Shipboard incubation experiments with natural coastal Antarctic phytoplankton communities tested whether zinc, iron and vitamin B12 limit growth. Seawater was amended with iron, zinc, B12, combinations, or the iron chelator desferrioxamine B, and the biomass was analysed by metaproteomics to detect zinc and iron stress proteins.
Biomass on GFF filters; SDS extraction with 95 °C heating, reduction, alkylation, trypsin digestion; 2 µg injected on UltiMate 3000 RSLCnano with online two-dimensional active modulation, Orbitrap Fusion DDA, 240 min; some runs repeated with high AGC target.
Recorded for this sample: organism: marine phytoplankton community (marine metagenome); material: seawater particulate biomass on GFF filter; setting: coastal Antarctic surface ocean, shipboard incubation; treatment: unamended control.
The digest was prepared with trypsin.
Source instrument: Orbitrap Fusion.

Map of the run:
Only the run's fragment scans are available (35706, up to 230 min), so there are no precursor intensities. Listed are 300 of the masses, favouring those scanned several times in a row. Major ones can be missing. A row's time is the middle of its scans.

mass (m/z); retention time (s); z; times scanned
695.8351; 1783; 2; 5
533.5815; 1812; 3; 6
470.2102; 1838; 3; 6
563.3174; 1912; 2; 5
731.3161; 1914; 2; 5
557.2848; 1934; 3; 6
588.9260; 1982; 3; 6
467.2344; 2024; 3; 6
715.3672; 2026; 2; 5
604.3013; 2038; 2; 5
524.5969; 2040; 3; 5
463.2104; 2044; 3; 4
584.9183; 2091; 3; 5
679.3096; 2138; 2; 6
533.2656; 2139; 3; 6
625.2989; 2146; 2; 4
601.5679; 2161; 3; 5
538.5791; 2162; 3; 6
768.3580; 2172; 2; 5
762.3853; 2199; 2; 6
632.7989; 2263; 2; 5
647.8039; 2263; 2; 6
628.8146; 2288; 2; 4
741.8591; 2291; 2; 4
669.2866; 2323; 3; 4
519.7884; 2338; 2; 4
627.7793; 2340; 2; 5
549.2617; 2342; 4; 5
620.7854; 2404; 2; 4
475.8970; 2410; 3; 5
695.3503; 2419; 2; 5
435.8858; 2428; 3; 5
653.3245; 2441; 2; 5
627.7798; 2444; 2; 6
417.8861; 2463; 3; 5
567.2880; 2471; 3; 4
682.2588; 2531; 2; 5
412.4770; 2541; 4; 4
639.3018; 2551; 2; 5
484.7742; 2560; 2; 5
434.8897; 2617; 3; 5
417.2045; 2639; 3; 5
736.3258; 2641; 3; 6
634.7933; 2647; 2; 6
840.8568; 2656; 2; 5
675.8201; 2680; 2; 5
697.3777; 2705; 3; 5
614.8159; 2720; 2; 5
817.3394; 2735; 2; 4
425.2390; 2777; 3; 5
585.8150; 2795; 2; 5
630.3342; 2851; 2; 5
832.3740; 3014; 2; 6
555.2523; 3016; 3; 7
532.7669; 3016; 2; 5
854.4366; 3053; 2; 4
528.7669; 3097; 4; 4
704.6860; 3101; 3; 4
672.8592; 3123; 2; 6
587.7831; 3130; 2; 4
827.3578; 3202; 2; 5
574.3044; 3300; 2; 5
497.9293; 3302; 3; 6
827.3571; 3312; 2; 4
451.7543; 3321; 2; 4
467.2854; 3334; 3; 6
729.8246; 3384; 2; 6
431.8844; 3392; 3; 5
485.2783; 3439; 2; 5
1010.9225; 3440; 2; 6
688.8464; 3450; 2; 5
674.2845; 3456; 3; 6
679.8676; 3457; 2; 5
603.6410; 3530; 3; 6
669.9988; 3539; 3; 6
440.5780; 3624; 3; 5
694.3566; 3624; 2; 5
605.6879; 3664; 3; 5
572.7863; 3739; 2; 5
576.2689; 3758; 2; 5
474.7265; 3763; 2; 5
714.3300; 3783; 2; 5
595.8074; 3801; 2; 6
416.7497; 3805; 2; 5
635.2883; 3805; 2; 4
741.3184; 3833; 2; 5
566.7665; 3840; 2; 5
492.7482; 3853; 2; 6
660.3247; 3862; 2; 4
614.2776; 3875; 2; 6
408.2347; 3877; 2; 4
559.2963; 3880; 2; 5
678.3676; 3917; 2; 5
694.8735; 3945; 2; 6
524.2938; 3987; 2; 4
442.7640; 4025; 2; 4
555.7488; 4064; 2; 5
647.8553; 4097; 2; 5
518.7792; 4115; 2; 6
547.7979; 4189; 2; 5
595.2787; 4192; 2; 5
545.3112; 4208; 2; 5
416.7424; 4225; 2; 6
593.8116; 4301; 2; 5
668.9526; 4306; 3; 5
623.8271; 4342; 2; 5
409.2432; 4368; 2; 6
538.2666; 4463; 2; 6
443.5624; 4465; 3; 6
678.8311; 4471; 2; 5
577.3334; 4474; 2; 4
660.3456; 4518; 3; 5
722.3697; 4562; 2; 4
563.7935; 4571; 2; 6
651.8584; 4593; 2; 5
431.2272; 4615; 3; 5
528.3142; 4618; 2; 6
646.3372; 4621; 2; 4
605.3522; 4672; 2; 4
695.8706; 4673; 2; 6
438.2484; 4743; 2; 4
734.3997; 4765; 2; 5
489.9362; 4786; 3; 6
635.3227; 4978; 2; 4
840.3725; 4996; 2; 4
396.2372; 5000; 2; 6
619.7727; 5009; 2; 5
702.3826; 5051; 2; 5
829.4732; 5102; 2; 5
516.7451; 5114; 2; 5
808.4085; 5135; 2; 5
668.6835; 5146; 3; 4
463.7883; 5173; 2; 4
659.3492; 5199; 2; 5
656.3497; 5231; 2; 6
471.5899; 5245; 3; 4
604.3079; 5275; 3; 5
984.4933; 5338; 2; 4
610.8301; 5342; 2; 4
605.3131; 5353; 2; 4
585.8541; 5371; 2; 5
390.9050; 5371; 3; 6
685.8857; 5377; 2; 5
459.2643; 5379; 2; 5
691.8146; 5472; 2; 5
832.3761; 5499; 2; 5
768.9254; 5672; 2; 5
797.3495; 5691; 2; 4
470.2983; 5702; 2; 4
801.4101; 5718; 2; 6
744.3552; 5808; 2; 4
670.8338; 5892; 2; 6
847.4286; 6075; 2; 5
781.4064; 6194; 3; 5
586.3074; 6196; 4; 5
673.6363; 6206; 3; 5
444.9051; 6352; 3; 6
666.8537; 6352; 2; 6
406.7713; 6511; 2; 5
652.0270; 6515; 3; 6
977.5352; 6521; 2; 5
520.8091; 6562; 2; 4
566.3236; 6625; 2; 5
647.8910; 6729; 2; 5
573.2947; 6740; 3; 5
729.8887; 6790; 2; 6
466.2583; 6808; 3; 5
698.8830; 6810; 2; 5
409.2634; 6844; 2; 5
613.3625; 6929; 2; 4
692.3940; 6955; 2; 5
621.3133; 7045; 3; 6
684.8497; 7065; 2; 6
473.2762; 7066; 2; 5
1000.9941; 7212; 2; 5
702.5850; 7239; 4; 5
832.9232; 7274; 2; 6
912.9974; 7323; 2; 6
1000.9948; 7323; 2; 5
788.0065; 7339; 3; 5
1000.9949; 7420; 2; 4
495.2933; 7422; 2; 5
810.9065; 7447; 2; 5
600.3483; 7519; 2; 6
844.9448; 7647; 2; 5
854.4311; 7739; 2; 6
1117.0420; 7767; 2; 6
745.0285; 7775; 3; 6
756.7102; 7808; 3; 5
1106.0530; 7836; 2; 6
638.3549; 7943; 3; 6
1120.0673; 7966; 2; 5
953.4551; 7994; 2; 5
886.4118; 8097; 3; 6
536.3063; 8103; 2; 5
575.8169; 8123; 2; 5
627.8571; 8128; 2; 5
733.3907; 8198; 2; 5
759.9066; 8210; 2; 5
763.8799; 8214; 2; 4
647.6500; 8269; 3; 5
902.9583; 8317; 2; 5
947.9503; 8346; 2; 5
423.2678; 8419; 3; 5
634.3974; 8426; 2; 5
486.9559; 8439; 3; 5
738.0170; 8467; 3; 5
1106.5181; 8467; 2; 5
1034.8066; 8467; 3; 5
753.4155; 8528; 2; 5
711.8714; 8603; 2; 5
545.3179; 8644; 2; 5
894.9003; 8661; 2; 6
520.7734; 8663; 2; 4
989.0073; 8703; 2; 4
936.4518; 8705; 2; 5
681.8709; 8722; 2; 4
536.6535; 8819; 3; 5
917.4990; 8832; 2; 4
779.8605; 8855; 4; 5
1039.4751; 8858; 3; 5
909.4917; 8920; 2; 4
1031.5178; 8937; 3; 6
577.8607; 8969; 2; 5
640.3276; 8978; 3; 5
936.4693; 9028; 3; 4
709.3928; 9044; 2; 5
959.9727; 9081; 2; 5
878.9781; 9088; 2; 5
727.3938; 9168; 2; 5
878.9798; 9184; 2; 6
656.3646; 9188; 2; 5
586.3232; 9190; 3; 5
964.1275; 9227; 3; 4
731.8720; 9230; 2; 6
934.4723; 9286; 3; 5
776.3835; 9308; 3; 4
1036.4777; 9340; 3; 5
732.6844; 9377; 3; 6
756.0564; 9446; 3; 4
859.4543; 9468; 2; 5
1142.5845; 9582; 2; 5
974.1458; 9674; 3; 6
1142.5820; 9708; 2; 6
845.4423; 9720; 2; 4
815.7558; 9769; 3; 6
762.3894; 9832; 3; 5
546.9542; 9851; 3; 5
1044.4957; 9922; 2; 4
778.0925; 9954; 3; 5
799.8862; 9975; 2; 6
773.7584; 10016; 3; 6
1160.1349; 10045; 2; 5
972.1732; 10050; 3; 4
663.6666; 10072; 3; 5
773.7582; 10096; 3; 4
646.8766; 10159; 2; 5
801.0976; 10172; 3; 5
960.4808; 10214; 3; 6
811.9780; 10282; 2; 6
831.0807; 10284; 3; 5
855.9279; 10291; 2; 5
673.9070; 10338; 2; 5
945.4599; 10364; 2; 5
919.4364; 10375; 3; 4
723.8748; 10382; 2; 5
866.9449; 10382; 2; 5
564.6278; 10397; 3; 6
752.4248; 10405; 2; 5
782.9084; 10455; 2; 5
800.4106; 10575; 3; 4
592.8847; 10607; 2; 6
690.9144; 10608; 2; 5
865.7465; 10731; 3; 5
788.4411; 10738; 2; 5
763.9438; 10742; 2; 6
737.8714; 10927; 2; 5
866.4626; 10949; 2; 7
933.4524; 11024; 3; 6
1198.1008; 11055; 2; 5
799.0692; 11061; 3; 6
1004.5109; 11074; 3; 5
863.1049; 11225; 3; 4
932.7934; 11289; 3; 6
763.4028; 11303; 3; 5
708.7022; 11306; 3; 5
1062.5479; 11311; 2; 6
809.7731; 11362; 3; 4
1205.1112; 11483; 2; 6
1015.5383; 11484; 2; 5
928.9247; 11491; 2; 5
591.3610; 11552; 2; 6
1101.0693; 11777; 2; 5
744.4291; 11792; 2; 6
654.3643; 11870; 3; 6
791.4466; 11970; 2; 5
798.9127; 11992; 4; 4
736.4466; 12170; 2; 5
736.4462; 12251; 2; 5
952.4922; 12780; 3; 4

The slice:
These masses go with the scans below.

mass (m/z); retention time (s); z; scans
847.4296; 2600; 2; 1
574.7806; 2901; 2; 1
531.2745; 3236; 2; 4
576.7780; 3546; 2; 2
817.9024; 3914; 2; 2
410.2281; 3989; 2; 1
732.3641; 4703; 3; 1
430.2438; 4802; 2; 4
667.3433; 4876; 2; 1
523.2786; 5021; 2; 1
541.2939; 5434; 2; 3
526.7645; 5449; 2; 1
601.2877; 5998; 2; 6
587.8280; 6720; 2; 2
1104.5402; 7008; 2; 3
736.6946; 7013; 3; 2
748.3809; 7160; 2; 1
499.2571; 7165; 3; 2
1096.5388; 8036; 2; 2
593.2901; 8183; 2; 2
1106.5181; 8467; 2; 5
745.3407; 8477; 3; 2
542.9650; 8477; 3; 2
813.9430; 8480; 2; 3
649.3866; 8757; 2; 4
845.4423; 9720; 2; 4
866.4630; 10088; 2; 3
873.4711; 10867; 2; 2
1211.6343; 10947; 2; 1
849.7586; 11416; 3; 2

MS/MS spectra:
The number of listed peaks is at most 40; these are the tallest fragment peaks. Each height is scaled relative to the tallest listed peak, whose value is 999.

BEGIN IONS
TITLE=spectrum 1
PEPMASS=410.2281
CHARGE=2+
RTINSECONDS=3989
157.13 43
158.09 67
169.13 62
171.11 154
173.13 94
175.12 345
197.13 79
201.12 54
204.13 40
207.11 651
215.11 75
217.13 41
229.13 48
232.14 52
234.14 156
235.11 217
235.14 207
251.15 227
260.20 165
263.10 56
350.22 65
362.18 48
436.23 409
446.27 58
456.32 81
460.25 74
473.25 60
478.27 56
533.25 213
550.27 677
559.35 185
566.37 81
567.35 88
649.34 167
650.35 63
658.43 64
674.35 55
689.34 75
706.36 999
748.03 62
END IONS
Plausible peptides: {"LGVNGFGR": "high"}
Identified fragments:
706.36	y7
550.27	y5
436.23	y4
175.12	y1
533.25	y5-NH3
649.34	y6
171.11	b2
215.11	y2-NH3
158.09	y1-NH3
232.14	y2
362.18	y3-NH3

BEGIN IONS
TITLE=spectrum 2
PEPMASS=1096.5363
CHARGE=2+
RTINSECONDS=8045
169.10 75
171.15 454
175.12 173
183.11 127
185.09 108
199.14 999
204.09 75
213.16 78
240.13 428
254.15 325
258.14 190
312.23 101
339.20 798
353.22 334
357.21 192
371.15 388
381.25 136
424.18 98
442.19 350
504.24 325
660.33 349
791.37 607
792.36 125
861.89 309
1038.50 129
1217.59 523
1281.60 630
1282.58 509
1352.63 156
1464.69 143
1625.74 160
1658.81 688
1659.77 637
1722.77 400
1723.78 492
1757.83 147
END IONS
Plausible peptides: {"VVISAPSADAPM[+15.9949]FVMGVNNEK": "fairly high"}
Identified fragments:
199.14	b2
1281.60	y11
791.37	y7
1217.59	y11-CH4SO
1723.78	y16 13C
171.15	a2
1722.77	y16
371.15	int. PSAD
442.19	int. PSADA
660.33	y6
504.24	y4
861.89	y16^2
258.14	y2-H2O
1625.74	y15
1352.63	y12
381.25	b4-H2O
1038.50	y20-NH3^2
185.09	int. PS
312.23	b3
213.16	int. VI
169.10	int. AP

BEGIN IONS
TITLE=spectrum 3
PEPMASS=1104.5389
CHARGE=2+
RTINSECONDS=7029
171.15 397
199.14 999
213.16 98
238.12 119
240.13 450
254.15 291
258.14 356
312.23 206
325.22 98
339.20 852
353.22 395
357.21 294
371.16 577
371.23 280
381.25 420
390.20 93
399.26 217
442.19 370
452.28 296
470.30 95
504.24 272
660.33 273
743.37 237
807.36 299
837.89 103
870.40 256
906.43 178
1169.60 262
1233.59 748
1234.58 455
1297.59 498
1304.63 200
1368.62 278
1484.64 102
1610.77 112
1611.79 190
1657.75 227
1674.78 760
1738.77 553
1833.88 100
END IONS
Compared with scan 2, the neutral mass is about 16.01 Da heavier. The peaks in common include that scan's b2, b3, y4 and y6. Moved by the same mass: that scan's y7 to 807.36, y11 to 1297.59, y12 to 1368.62, y16 to 1738.77.
Plausible peptides: {"VVISAPSADAPM[+15.9949]FVM[+15.9949]GVNNEK": "high"}
Identified fragments:
199.14	b2
1674.78	y16-CH4SO
1233.59	y11-CH4SO
371.16	int. PSAD
1738.77	y16
1297.59	y11
381.25	b4-H2O
171.15	a2
442.19	int. PSADA
258.14	y2-H2O
807.36	y7
452.28	b5-H2O
371.23	int. VISA
1368.62	y12
660.33	y6
504.24	y4
743.37	y7-CH4SO
399.26	b4
312.23	b3
1304.63	y12-CH4SO
906.43	y8
213.16	int. VI
470.30	b5
390.20	y3

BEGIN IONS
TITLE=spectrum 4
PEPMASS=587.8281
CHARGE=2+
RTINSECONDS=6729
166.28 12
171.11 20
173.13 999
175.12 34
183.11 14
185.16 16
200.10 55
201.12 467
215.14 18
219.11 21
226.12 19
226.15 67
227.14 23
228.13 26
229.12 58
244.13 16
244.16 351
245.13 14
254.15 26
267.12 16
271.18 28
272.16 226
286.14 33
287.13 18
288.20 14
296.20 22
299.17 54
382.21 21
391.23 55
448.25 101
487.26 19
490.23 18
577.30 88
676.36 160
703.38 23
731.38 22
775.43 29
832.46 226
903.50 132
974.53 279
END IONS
Plausible peptides: {"SIAAGVVEGFPK": "high"}
Identified fragments:
173.13	a2
201.12	b2
244.16	y2
974.53	y10
832.46	y8
272.16	b3
676.36	y6
903.50	y9
448.25	y4
577.30	y5
226.15	y2-H2O
229.12	int. VE
391.23	y3
200.10	int. AAG
299.17	int. AAGV
286.14	int. VEG
775.43	y7
254.15	b3-H2O
228.13	int. AGV
227.14	y2-NH3
382.21	b5-H2O
183.11	b2-H2O
245.13	int. FP

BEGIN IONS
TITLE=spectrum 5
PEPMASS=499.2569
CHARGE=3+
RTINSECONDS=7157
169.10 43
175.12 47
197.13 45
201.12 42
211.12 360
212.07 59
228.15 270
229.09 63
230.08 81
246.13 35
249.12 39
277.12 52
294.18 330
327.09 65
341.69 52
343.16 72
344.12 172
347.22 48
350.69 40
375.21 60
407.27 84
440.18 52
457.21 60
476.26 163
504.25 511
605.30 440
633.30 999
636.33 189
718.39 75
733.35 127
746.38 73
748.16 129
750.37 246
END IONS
Plausible peptides: {"ARFEELNNDLFK": "high"}
Identified fragments:
633.30	b5
504.25	b4
605.30	a5
211.12	b2-NH3
294.18	y2
228.15	b2
750.37	y6
636.33	y5
344.12	int. NND
476.26	a4
733.35	y6-NH3
407.27	y3
230.08	int. ND
718.39	a6
746.38	b6
343.16	int. NDL
229.09	int. NN
375.21	b3
277.12	int. FE
347.22	a3
249.12	int. FE-CO

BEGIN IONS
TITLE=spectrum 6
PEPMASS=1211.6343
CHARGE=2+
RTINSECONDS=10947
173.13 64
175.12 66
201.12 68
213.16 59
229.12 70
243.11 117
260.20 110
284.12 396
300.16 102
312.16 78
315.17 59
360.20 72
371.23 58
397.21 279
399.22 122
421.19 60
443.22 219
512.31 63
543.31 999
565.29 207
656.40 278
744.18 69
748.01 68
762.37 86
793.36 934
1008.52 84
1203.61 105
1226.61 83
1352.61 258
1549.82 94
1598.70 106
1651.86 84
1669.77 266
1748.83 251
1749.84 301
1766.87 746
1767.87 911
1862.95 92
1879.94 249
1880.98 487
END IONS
Plausible peptides: {"SLNQVGQFTAQIQTLDIPGEIK with a sodium ion in place of a proton (+21.982 Da) (unlocalised)": "low"}
Identified fragments:
543.31	y5
1767.87	b16 13C
1766.87	b16
1880.98	y17
284.12	int. PGE
1749.84	b16-NH3
397.21	int. IPGE
656.40	y6
1879.94	b17
443.22	b4
243.11	int. NQ
260.20	y2
300.16	int. GEI
201.12	b2
173.13	a2
315.17	b3
371.23	y3-H2O

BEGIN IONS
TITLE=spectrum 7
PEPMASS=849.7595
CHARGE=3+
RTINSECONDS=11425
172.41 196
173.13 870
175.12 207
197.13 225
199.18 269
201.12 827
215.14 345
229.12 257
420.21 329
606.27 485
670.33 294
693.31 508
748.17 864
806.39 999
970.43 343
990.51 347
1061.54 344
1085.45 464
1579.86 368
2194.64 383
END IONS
Plausible peptides: {"SINPDEAVAYGAAVQAAILSGEGSEK": "fairly high"}
Identified fragments:
806.39	y8
173.13	a2
201.12	b2
693.31	y7
606.27	y6
990.51	y10
1061.54	y11
420.21	y4

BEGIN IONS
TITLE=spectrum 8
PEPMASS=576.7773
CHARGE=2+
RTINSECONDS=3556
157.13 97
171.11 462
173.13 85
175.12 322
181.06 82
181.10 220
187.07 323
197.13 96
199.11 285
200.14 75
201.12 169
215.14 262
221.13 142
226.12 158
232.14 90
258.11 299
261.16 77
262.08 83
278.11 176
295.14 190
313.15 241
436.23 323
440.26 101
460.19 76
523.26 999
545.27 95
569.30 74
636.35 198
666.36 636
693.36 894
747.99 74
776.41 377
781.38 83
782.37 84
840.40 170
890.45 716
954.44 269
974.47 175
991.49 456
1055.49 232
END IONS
Plausible peptides: {"PTNM[+15.9949]GISGFGR": "high"}
Identified fragments:
523.26	y5
693.36	y7
890.45	y9-CH4SO
171.11	a2
991.49	y10-CH4SO
776.41	y8-CH4SO
436.23	y4
175.12	y1
199.11	b2
954.44	y9
313.15	b3
1055.49	y10
181.10	b2-H2O
636.35	y6
295.14	b3-H2O
840.40	y8
201.12	int. IS
232.14	y2
173.13	int. IS-CO
262.08	int. NM[+15.9949]
460.19	b4

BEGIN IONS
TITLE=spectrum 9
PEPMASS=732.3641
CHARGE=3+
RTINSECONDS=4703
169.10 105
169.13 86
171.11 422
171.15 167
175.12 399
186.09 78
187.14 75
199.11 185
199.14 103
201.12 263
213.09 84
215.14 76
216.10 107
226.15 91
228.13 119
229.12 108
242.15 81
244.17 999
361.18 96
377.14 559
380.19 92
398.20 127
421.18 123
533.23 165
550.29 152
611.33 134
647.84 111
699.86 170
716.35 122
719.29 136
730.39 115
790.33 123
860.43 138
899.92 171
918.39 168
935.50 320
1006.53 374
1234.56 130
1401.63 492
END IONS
Plausible peptides: {"VVPTPDGKPAPAFGAAADGDADR": "fairly high"}
Identified fragments:
1401.63	y15
175.12	y1
899.92	y19^2
918.39	y10
171.15	a2
533.23	y5
860.43	b19^2
719.29	y7
398.20	int. PDGK
790.33	y8
730.39	b16-NH3^2
199.14	b2
361.18	y3

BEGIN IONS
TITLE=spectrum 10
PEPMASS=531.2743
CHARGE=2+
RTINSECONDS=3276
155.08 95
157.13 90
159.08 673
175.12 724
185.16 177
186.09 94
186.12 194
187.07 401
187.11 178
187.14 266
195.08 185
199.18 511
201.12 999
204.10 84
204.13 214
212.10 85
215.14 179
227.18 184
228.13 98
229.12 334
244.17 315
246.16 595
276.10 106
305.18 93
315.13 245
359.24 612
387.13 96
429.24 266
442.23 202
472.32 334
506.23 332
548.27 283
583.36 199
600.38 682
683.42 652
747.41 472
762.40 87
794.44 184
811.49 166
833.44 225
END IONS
Plausible peptides: {"DAQM[+15.9949]QLLAR": "high"}
Identified fragments:
175.12	y1
600.38	y5
159.08	a2
683.42	y6-CH4SO
359.24	y3
246.16	y2
199.18	int. LL-CO
747.41	y6
187.07	b2
472.32	y4
315.13	b3
583.36	y5-NH3
227.18	int. LL
276.10	int. QM[+15.9949]

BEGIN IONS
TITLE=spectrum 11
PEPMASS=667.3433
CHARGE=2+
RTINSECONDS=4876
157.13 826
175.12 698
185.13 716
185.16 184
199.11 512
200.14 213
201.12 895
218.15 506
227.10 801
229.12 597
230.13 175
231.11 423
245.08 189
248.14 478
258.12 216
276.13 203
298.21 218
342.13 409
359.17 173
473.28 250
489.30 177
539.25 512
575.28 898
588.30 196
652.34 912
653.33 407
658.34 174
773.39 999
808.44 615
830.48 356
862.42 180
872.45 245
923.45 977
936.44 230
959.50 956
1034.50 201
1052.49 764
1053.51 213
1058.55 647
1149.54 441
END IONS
Plausible peptides: {"QFVSVGQDQGLR": "high"}
Identified fragments:
773.39	y7
959.50	y9
175.12	y1
1058.55	y10
248.14	a2
473.28	y4
872.45	y8
258.12	b2-H2O
276.13	b2
588.30	y5
658.34	precursor-H2O^2

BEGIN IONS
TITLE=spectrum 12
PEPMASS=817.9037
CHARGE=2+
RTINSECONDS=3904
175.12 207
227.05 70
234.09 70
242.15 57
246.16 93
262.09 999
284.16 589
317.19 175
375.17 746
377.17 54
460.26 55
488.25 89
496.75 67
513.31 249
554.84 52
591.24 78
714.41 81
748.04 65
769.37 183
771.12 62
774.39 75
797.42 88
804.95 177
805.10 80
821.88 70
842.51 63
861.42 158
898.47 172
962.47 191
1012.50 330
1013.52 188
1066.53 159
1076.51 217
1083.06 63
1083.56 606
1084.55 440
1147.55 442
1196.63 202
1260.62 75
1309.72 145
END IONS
Plausible peptides: {"TC[+71.0371]LVANTSNM[+15.9949]PVAAR": "low", "TC[+71.0371]VLANTSNM[+15.9949]PVAAR": "very low"}
Two adjacent residues could be the other way round.
Identified fragments, taking the likeliest candidate:
1147.55	y11
513.31	y5
1076.51	y10
175.12	y1
962.47	y9
317.19	y3
898.47	y9-CH4SO
246.16	y2
488.25	b4
797.42	y8-CH4SO
242.15	int. VAA
460.26	a4

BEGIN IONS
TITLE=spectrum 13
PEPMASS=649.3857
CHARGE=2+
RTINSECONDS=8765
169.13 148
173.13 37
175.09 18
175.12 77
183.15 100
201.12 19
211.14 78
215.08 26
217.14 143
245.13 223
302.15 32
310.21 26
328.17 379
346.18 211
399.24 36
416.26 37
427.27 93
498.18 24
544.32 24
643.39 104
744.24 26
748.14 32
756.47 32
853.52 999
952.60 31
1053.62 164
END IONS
Plausible peptides: {"LMTVPLVQGALR": "high"}
Identified fragments:
853.52	y8
328.17	b3-H2O
245.13	b2
346.18	b3
1053.62	y10
217.14	a2
643.39	y6
183.15	int. PL-CO
427.27	y8^2
211.14	int. PL
175.12	y1
416.26	y4
173.13	int. TV-CO
399.24	y4-NH3
756.47	y7
952.60	y9
310.21	int. VPL
544.32	y5
201.12	int. TV

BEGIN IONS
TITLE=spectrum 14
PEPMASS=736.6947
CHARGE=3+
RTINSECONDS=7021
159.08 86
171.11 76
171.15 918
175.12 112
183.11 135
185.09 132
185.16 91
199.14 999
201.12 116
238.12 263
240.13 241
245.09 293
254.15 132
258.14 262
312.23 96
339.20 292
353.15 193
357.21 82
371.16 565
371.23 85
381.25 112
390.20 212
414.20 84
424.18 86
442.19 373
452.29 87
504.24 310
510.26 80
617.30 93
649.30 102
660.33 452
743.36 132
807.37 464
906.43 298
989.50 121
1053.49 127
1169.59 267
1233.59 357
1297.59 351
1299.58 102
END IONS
The same neutral mass as scan 3, in a different charge state and at about the same time. Recurring here: that scan's b2, b3, y3, y4, y6, y7, y8 and y11.
Plausible peptides: {"VVISAPSADAPM[+15.9949]FVM[+15.9949]GVNNEK": "fairly high"}
Identified fragments:
199.14	b2
171.15	a2
371.16	int. PSAD
807.37	y7
660.33	y6
442.19	int. PSADA
1233.59	y11-CH4SO
1297.59	y11
504.24	y4
906.43	y8
245.09	int. PM[+15.9949]
258.14	y2-H2O
390.20	y3
183.11	int. IS-H2O
185.09	int. PS
1053.49	y9
989.50	y9-CH4SO
201.12	int. IS
381.25	b4-H2O
649.30	y11^2
312.23	b3
617.30	y11-CH4SO^2
452.29	b5-H2O
159.08	int. SA
371.23	int. VISA

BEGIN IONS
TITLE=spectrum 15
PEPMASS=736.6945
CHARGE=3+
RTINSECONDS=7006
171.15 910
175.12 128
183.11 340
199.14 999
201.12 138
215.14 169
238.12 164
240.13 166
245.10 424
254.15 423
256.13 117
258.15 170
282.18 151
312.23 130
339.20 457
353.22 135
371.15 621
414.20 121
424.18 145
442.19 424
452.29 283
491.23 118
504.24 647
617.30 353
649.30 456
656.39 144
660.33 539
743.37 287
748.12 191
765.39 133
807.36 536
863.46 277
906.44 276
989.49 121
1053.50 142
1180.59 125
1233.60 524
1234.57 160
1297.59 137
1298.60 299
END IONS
Same precursor as scan 14 and at about the same time. The peaks in common include scan 14's b3, y4, y6, y7, y8, y9, y11 and y11^2.
Plausible peptides: {"VVISAPSADAPM[+15.9949]FVM[+15.9949]GVNNEK": "fairly high"}
Identified fragments:
199.14	b2
171.15	a2
504.24	y4
371.15	int. PSAD
660.33	y6
807.36	y7
1233.60	y11-CH4SO
649.30	y11^2
442.19	int. PSADA
245.10	int. PM[+15.9949]
617.30	y11-CH4SO^2
183.11	int. IS-H2O
743.37	y7-CH4SO
452.29	b5-H2O
906.44	y8
258.15	y2-H2O
238.12	int. SAP-H2O
1053.50	y9
201.12	int. IS
1297.59	y11
312.23	b3
491.23	int. PM[+15.9949]FV
256.13	int. SAP

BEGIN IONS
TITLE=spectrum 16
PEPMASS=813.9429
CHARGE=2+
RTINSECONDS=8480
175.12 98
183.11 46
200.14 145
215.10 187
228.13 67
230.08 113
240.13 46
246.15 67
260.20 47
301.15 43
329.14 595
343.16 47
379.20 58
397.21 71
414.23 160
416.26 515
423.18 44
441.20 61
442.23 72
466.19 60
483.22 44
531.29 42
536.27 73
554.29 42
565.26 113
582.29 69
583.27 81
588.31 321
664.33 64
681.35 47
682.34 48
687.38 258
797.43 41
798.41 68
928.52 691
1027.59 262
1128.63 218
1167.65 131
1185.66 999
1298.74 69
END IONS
Plausible peptides: {"VDNIGTVLQVGDGIAR": "high"}
Identified fragments:
1185.66	y12
928.52	y9
329.14	b3
416.26	y4
588.31	y6
1027.59	y10
687.38	y7
1128.63	y11
215.10	b2
414.23	a4
200.14	int. NI-CO
1167.65	y12-H2O
230.08	int. DN
175.12	y1
583.27	b6-NH3
442.23	b4
582.29	b6-H2O
1298.74	y13
798.41	y8-NH3
228.13	int. NI
246.15	y2
682.34	b7-NH3
681.35	b7-H2O
343.16	int. DNI
301.15	a3
531.29	y5
797.43	y8-H2O

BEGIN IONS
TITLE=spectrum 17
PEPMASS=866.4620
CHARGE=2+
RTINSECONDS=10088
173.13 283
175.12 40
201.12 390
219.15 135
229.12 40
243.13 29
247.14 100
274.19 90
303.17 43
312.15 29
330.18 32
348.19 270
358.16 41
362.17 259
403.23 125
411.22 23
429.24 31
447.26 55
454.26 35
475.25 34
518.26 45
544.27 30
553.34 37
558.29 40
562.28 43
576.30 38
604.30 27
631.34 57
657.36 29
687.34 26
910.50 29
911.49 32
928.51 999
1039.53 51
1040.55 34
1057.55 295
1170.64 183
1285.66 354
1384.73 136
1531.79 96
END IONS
Plausible peptides: {"SIFVDLEPTVVDEIR": "high"}
Identified fragments:
928.51	y8
201.12	b2
1285.66	y11
1057.55	y9
173.13	a2
348.19	b3
362.17	int. FVD
1170.64	y10
1384.73	y12
219.15	int. FV-CO
247.14	int. FV
1531.79	y13
631.34	y5
447.26	b4
562.28	b5
358.16	int. DLE
175.12	y1
229.12	int. DL
475.25	int. IFVD
330.18	b3-H2O
544.27	b5-H2O
657.36	b6-H2O
243.13	int. LE
910.50	y8-H2O

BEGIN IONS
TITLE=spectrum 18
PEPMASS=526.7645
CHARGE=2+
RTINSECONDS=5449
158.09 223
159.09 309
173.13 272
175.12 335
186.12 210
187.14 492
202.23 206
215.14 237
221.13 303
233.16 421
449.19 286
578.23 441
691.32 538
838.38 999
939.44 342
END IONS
Plausible peptides: {"LTFLEC[+57.0215]NR": "high"}
Identified fragments:
838.38	y6
691.32	y5
187.14	a2
578.23	y4
939.44	y7
175.12	y1
449.19	y3
215.14	b2
158.09	y1-NH3

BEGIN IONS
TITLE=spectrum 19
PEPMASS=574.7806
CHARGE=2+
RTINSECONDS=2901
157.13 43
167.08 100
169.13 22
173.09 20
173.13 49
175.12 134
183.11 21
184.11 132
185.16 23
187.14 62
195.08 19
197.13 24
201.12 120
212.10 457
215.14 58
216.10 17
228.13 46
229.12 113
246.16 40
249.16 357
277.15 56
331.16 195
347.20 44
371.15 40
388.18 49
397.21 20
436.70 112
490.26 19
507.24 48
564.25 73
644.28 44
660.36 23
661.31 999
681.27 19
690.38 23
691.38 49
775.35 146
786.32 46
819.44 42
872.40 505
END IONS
Plausible peptides: {"YLPNPGC[+57.0215]TAR": "high"}
Identified fragments:
661.31	y6
872.40	y8
212.10	int. PN
249.16	a2
331.16	y6^2
775.35	y7
175.12	y1
184.11	int. PN-CO
436.70	y8^2
564.25	y5
277.15	b2
388.18	y7^2
347.20	y3
644.28	y6-NH3
246.16	y2
173.09	int. TA

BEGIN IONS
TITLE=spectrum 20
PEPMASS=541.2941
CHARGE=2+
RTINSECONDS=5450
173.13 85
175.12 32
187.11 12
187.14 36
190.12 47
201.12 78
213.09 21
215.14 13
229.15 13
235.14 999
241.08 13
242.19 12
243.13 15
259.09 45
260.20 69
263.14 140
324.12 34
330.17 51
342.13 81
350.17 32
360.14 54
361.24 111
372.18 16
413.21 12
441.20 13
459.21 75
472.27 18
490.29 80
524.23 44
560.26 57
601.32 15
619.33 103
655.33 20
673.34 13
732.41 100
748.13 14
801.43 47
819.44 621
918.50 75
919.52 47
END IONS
Plausible peptides: {"YVSLEETIK": "high"}
Identified fragments:
235.14	a2
819.44	y7
263.14	b2
361.24	y3
619.33	y5
732.41	y6
173.13	int. SL-CO
342.13	int. EET-H2O
490.29	y4
201.12	int. SL
918.50	y8
459.21	int. SLEE
260.20	y2
360.14	int. EET
330.17	int. SLE
801.43	y7-H2O
259.09	int. EE
187.14	int. TI-CO
350.17	b3
472.27	y4-H2O
372.18	int. LEE
601.32	y5-H2O
243.13	int. LE
215.14	int. TI
241.08	int. EE-H2O
187.11	int. VS
242.19	y2-H2O

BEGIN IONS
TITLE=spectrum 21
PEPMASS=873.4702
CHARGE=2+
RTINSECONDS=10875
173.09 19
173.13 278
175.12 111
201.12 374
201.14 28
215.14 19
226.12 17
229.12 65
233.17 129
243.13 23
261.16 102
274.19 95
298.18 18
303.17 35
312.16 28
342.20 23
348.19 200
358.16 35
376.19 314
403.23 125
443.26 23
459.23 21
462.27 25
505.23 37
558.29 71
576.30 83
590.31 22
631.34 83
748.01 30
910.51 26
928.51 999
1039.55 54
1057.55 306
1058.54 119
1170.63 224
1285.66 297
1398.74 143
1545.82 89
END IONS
Plausible peptides: unidentified

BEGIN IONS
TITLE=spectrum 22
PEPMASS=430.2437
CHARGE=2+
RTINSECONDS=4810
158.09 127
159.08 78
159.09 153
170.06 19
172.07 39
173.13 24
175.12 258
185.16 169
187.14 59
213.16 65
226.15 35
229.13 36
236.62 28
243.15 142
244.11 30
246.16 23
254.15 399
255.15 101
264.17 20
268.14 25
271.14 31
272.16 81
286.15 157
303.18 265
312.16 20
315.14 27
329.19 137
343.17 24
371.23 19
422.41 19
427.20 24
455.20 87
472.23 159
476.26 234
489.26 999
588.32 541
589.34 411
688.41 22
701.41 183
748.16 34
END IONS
Plausible peptides: {"GTLVWGAR": "high"}
Identified fragments:
489.26	y4
588.32	y5
254.15	b3-H2O
303.18	y3
175.12	y1
701.41	y6
185.16	int. LV-CO
472.23	y4-NH3
286.15	y3-NH3
159.09	Imm-W
158.09	y1-NH3
272.16	b3
159.08	b2
213.16	int. LV
229.13	y2-NH3
244.11	int. WG
236.62	y4-NH3^2
315.14	int. WGA
343.17	int. VWG
246.16	y2
371.23	b4

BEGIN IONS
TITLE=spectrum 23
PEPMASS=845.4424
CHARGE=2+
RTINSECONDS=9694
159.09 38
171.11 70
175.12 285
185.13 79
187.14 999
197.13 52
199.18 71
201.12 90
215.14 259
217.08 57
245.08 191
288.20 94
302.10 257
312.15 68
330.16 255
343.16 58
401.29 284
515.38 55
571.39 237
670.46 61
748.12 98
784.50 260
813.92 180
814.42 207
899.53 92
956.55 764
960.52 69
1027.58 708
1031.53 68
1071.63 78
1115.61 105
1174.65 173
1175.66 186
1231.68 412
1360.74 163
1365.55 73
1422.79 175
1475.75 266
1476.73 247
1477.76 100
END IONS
Plausible peptides: {"TLDEGFAGDNVGILLR": "high"}
Identified fragments:
187.14	a2
956.55	y9
1027.58	y10
1231.68	y12
175.12	y1
401.29	y3
1475.75	y14
784.50	y7
215.14	b2
302.10	int. DEG
330.16	b3
571.39	y5
245.08	int. DE
1175.66	y11 13C
1174.65	y11
288.20	y2
899.53	y8
171.11	int. GI
312.15	b3-H2O
670.46	y6
217.08	int. DE-CO
197.13	b2-H2O

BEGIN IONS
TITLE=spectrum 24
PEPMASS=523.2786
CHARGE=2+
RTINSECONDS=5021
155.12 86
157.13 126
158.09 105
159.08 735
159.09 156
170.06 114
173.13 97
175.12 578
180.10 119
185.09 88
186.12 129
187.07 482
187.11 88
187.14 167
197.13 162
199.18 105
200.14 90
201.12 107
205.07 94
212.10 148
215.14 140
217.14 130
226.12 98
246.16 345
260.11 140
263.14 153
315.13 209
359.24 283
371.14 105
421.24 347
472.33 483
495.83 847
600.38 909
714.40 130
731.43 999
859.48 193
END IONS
Relative to scan 10, the neutral mass is about 15.99 Da lighter. The peaks in common include scan 10's b2, b3, y1, y2, y3, y4 and y5. Moved by the same mass: that scan's y6 to 731.43.
Plausible peptides: {"DAQMQLLAR": "high"}
Identified fragments:
731.43	y6
600.38	y5
159.08	a2
175.12	y1
472.33	y4
187.07	b2
246.16	y2
359.24	y3
315.13	b3
859.48	y7
260.11	int. QM
714.40	y6-NH3
158.09	y1-NH3

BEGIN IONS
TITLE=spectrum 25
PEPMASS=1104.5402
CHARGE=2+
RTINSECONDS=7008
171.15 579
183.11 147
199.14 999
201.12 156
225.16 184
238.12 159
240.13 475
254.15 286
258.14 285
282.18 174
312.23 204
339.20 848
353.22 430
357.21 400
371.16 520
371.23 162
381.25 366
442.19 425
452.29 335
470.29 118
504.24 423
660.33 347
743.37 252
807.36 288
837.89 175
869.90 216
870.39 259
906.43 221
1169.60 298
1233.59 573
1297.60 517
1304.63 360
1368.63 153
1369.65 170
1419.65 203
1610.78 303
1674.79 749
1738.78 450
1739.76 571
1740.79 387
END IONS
Same precursor as scan 3 and at about the same time. Shared peaks include that scan's b5, y4, y6, y7, y8, y11, y12 and y16.
Plausible peptides: {"VVISAPSADAPM[+15.9949]FVM[+15.9949]GVNNEK": "fairly high"}
Identified fragments:
199.14	b2
171.15	a2
1233.59	y11-CH4SO
371.16	int. PSAD
1297.60	y11
1738.78	y16
442.19	int. PSADA
504.24	y4
381.25	b4-H2O
1304.63	y12-CH4SO
660.33	y6
452.29	b5-H2O
807.36	y7
258.14	y2-H2O
743.37	y7-CH4SO
906.43	y8
869.90	y16^2
312.23	b3
1419.65	y13-CH4SO
837.89	y16-CH4SO^2
371.23	int. VISA
1368.63	y12
470.29	b5

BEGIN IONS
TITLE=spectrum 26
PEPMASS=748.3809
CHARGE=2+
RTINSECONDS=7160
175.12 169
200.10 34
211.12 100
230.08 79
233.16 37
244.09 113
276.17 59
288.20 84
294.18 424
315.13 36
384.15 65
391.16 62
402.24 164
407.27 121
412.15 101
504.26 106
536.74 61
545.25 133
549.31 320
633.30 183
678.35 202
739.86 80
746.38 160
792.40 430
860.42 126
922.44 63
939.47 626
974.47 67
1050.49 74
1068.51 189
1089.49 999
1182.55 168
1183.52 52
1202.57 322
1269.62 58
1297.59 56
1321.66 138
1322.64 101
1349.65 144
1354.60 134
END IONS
The same neutral mass as scan 5, in a different charge state and at about the same time. The peaks in common include scan 5's b4, b5, b6, y2 and y3.
Plausible peptides: {"ARFEELNNDLFK": "high"}
Identified fragments:
1089.49	b9
294.18	y2
1202.57	b10
633.30	b5
746.38	b6
1349.65	b11
545.25	b9^2
860.42	b7
407.27	y3
504.26	b4
211.12	b2-NH3
739.86	precursor-NH3^2
230.08	int. ND
974.47	b8
536.74	b9-NH3^2
276.17	y2-H2O

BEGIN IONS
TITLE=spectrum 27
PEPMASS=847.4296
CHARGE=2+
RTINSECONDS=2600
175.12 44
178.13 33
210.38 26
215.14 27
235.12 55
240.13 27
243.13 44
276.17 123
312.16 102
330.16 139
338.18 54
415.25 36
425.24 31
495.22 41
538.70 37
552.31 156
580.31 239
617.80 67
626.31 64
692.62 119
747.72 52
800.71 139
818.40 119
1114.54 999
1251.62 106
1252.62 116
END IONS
Plausible peptides: unknown

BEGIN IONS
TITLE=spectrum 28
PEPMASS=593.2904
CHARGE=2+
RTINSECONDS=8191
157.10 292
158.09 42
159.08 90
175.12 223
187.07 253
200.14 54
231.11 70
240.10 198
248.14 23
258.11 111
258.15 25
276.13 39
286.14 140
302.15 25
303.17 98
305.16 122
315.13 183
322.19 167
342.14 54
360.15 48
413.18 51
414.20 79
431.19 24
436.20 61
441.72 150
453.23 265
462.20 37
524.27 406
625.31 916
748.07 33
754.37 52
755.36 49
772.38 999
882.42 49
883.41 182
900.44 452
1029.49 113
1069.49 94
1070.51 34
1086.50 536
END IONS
Plausible peptides: {"VADQFTAMFR": "medium"}
Identified fragments:
772.38	y6
625.31	y5
1086.50	y9
900.44	y7
524.27	y4
453.23	y3
187.07	int. AD
175.12	y1
315.13	int. ADQ
883.41	y7-NH3
322.19	y2
441.72	y7-H2O^2
286.14	b3
305.16	y2-NH3
159.08	int. AD-CO
414.20	b4
436.20	y3-NH3
754.37	y6-H2O
755.36	y6-NH3
882.42	y7-H2O
158.09	y1-NH3
276.13	int. QF
462.20	int. ADQF
258.15	a3
248.14	int. QF-CO

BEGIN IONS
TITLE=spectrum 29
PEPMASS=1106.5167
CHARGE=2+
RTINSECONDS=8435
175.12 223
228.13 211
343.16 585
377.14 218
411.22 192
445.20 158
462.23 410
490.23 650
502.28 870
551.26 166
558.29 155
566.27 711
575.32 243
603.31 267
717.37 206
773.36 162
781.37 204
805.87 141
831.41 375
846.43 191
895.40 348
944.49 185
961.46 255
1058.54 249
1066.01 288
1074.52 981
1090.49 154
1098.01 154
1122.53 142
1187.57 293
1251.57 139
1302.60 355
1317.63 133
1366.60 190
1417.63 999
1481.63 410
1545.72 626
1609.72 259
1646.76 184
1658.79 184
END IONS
Plausible peptides: {"GGLDFLKDDENINSQPFM[+15.9949]R": "high"}
Identified fragments:
1417.63	y12-CH4SO
1074.52	precursor-CH4SO^2
502.28	y4-CH4SO
566.27	y4
490.23	b5
1545.72	y13-CH4SO
343.16	b4
1481.63	y12
462.23	a5
831.41	y7-CH4SO
1302.60	y11-CH4SO
895.40	y7
1187.57	y10-CH4SO
603.31	b6
1609.72	y13
961.46	b9
1058.54	y9-CH4SO
575.32	a6
175.12	y1
228.13	b3
717.37	y6-CH4SO
781.37	y6
846.43	b8
1366.60	y11
944.49	y8-CH4SO
1646.76	b15
1098.01	precursor-NH3^2
1090.49	b10
1122.53	y9
1251.57	y10
1317.63	b12

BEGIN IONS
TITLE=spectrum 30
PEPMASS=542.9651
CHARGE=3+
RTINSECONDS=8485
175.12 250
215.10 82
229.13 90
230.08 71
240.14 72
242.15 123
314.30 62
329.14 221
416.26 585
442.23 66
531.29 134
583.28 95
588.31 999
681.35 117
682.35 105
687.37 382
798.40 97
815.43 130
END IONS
The same neutral mass as scan 16, in a different charge state and at about the same time. Shared peaks include scan 16's b2, b3, b4, y1, y4, y5, y6 and y7.
Plausible peptides: {"VDNIGTVLQVGDGIAR": "high"}
Identified fragments:
588.31	y6
416.26	y4
687.37	y7
175.12	y1
329.14	b3
531.29	y5
815.43	y8
242.15	int. LQ
681.35	b7-H2O
682.35	b7-NH3
798.40	y8-NH3
229.13	y2-NH3
215.10	b2
230.08	int. DN
442.23	b4

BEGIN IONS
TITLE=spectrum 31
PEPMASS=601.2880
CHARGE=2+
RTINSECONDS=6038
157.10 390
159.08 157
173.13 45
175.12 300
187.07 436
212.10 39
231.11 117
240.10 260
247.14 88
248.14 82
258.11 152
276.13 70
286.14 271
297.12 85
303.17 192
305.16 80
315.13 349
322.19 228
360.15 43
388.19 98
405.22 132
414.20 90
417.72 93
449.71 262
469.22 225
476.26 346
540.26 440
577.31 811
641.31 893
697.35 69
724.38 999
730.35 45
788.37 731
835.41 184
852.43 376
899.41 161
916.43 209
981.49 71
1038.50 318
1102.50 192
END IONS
Plausible peptides: {"VADQFTAM[+15.9949]FR": "medium"}
Identified fragments:
724.38	y6-CH4SO
641.31	y5
577.31	y5-CH4SO
788.37	y6
540.26	y4
187.07	int. AD
852.43	y7-CH4SO
315.13	int. ADQ
476.26	y4-CH4SO
1038.50	y9-CH4SO
175.12	y1
286.14	b3
449.71	y7-H2O^2
322.19	y2
469.22	y3
916.43	y7
1102.50	y9
899.41	y7-NH3
159.08	int. AD-CO
405.22	y3-CH4SO
414.20	b4
248.14	int. QF-CO
305.16	y2-NH3
276.13	int. QF

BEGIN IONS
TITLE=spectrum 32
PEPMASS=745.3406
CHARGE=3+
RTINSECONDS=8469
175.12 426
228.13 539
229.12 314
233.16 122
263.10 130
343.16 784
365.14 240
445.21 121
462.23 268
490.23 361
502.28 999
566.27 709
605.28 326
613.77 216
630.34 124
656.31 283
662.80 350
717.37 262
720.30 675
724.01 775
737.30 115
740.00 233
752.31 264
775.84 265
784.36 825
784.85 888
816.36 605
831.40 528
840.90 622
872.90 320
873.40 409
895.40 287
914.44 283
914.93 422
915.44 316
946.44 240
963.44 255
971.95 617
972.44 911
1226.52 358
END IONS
Against scan 29, the neutral mass is about 21.98 Da heavier. The peaks in common include scan 29's b3, b4, b5, y1, y4 and y7.
Plausible peptides: {"GGLDFLKDDENINSQPFM[+15.9949]R and a sodium ion in place of a proton (+21.982 Da), position not fixed by the fragments": "medium", "GGLDFLKDDENINSQP[+15.9949]FMR plus a sodium ion in place of a proton (+21.982 Da), site not determined": "very low"}
Positional isomers that this scan does not fully resolve.
Identified fragments, taking the likeliest candidate:
502.28	y4-CH4SO
784.85	y13-CH4SO^2 13C
784.36	y13-CH4SO^2
343.16	b4
724.01	precursor-CH4SO^3
566.27	y4
720.30	y12-CH4SO^2
840.90	y14-CH4SO^2
816.36	y13^2
228.13	b3
175.12	y1
873.40	y14^2 13C
490.23	b5
1226.52	b11
872.90	y14^2
895.40	y7
914.44	y15-CH4SO^2
462.23	a5
752.31	y12^2
717.37	y6-CH4SO
946.44	y15^2
613.77	b11^2
630.34	y5-CH4SO

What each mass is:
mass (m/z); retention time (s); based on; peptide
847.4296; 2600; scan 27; unlabelled
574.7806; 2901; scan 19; YLPNPGC[+57.0215]TAR
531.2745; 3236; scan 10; DAQM[+15.9949]QLLAR
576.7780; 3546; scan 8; PTNM[+15.9949]GISGFGR
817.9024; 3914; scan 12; TC[+71.0371]LVANTSNM[+15.9949]PVAAR (uncertain)
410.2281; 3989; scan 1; LGVNGFGR
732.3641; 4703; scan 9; VVPTPDGKPAPAFGAAADGDADR
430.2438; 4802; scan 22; GTLVWGAR
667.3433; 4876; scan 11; QFVSVGQDQGLR
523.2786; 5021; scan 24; DAQMQLLAR
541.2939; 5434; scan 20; YVSLEETIK
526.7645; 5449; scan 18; LTFLEC[+57.0215]NR
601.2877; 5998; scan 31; VADQFTAM[+15.9949]FR (uncertain)
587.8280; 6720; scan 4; SIAAGVVEGFPK
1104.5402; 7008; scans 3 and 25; VVISAPSADAPM[+15.9949]FVM[+15.9949]GVNNEK
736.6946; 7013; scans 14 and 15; VVISAPSADAPM[+15.9949]FVM[+15.9949]GVNNEK
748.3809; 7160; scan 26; ARFEELNNDLFK
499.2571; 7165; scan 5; ARFEELNNDLFK
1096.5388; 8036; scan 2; VVISAPSADAPM[+15.9949]FVMGVNNEK
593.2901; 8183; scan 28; VADQFTAMFR (uncertain)
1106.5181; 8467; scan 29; GGLDFLKDDENINSQPFM[+15.9949]R
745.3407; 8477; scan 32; GGLDFLKDDENINSQPFM[+15.9949]R plus a sodium ion in place of a proton (+21.982 Da), site not determined (site uncertain)
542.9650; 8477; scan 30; VDNIGTVLQVGDGIAR
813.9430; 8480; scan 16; VDNIGTVLQVGDGIAR
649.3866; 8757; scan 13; LMTVPLVQGALR
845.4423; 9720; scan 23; TLDEGFAGDNVGILLR
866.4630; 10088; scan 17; SIFVDLEPTVVDEIR
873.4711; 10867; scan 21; unlabelled
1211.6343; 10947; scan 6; SLNQVGQFTAQIQTLDIPGEIK with a sodium ion in place of a proton (+21.982 Da) (unlocalised) (only a guess)
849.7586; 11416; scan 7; SINPDEAVAYGAAVQAAILSGEGSEK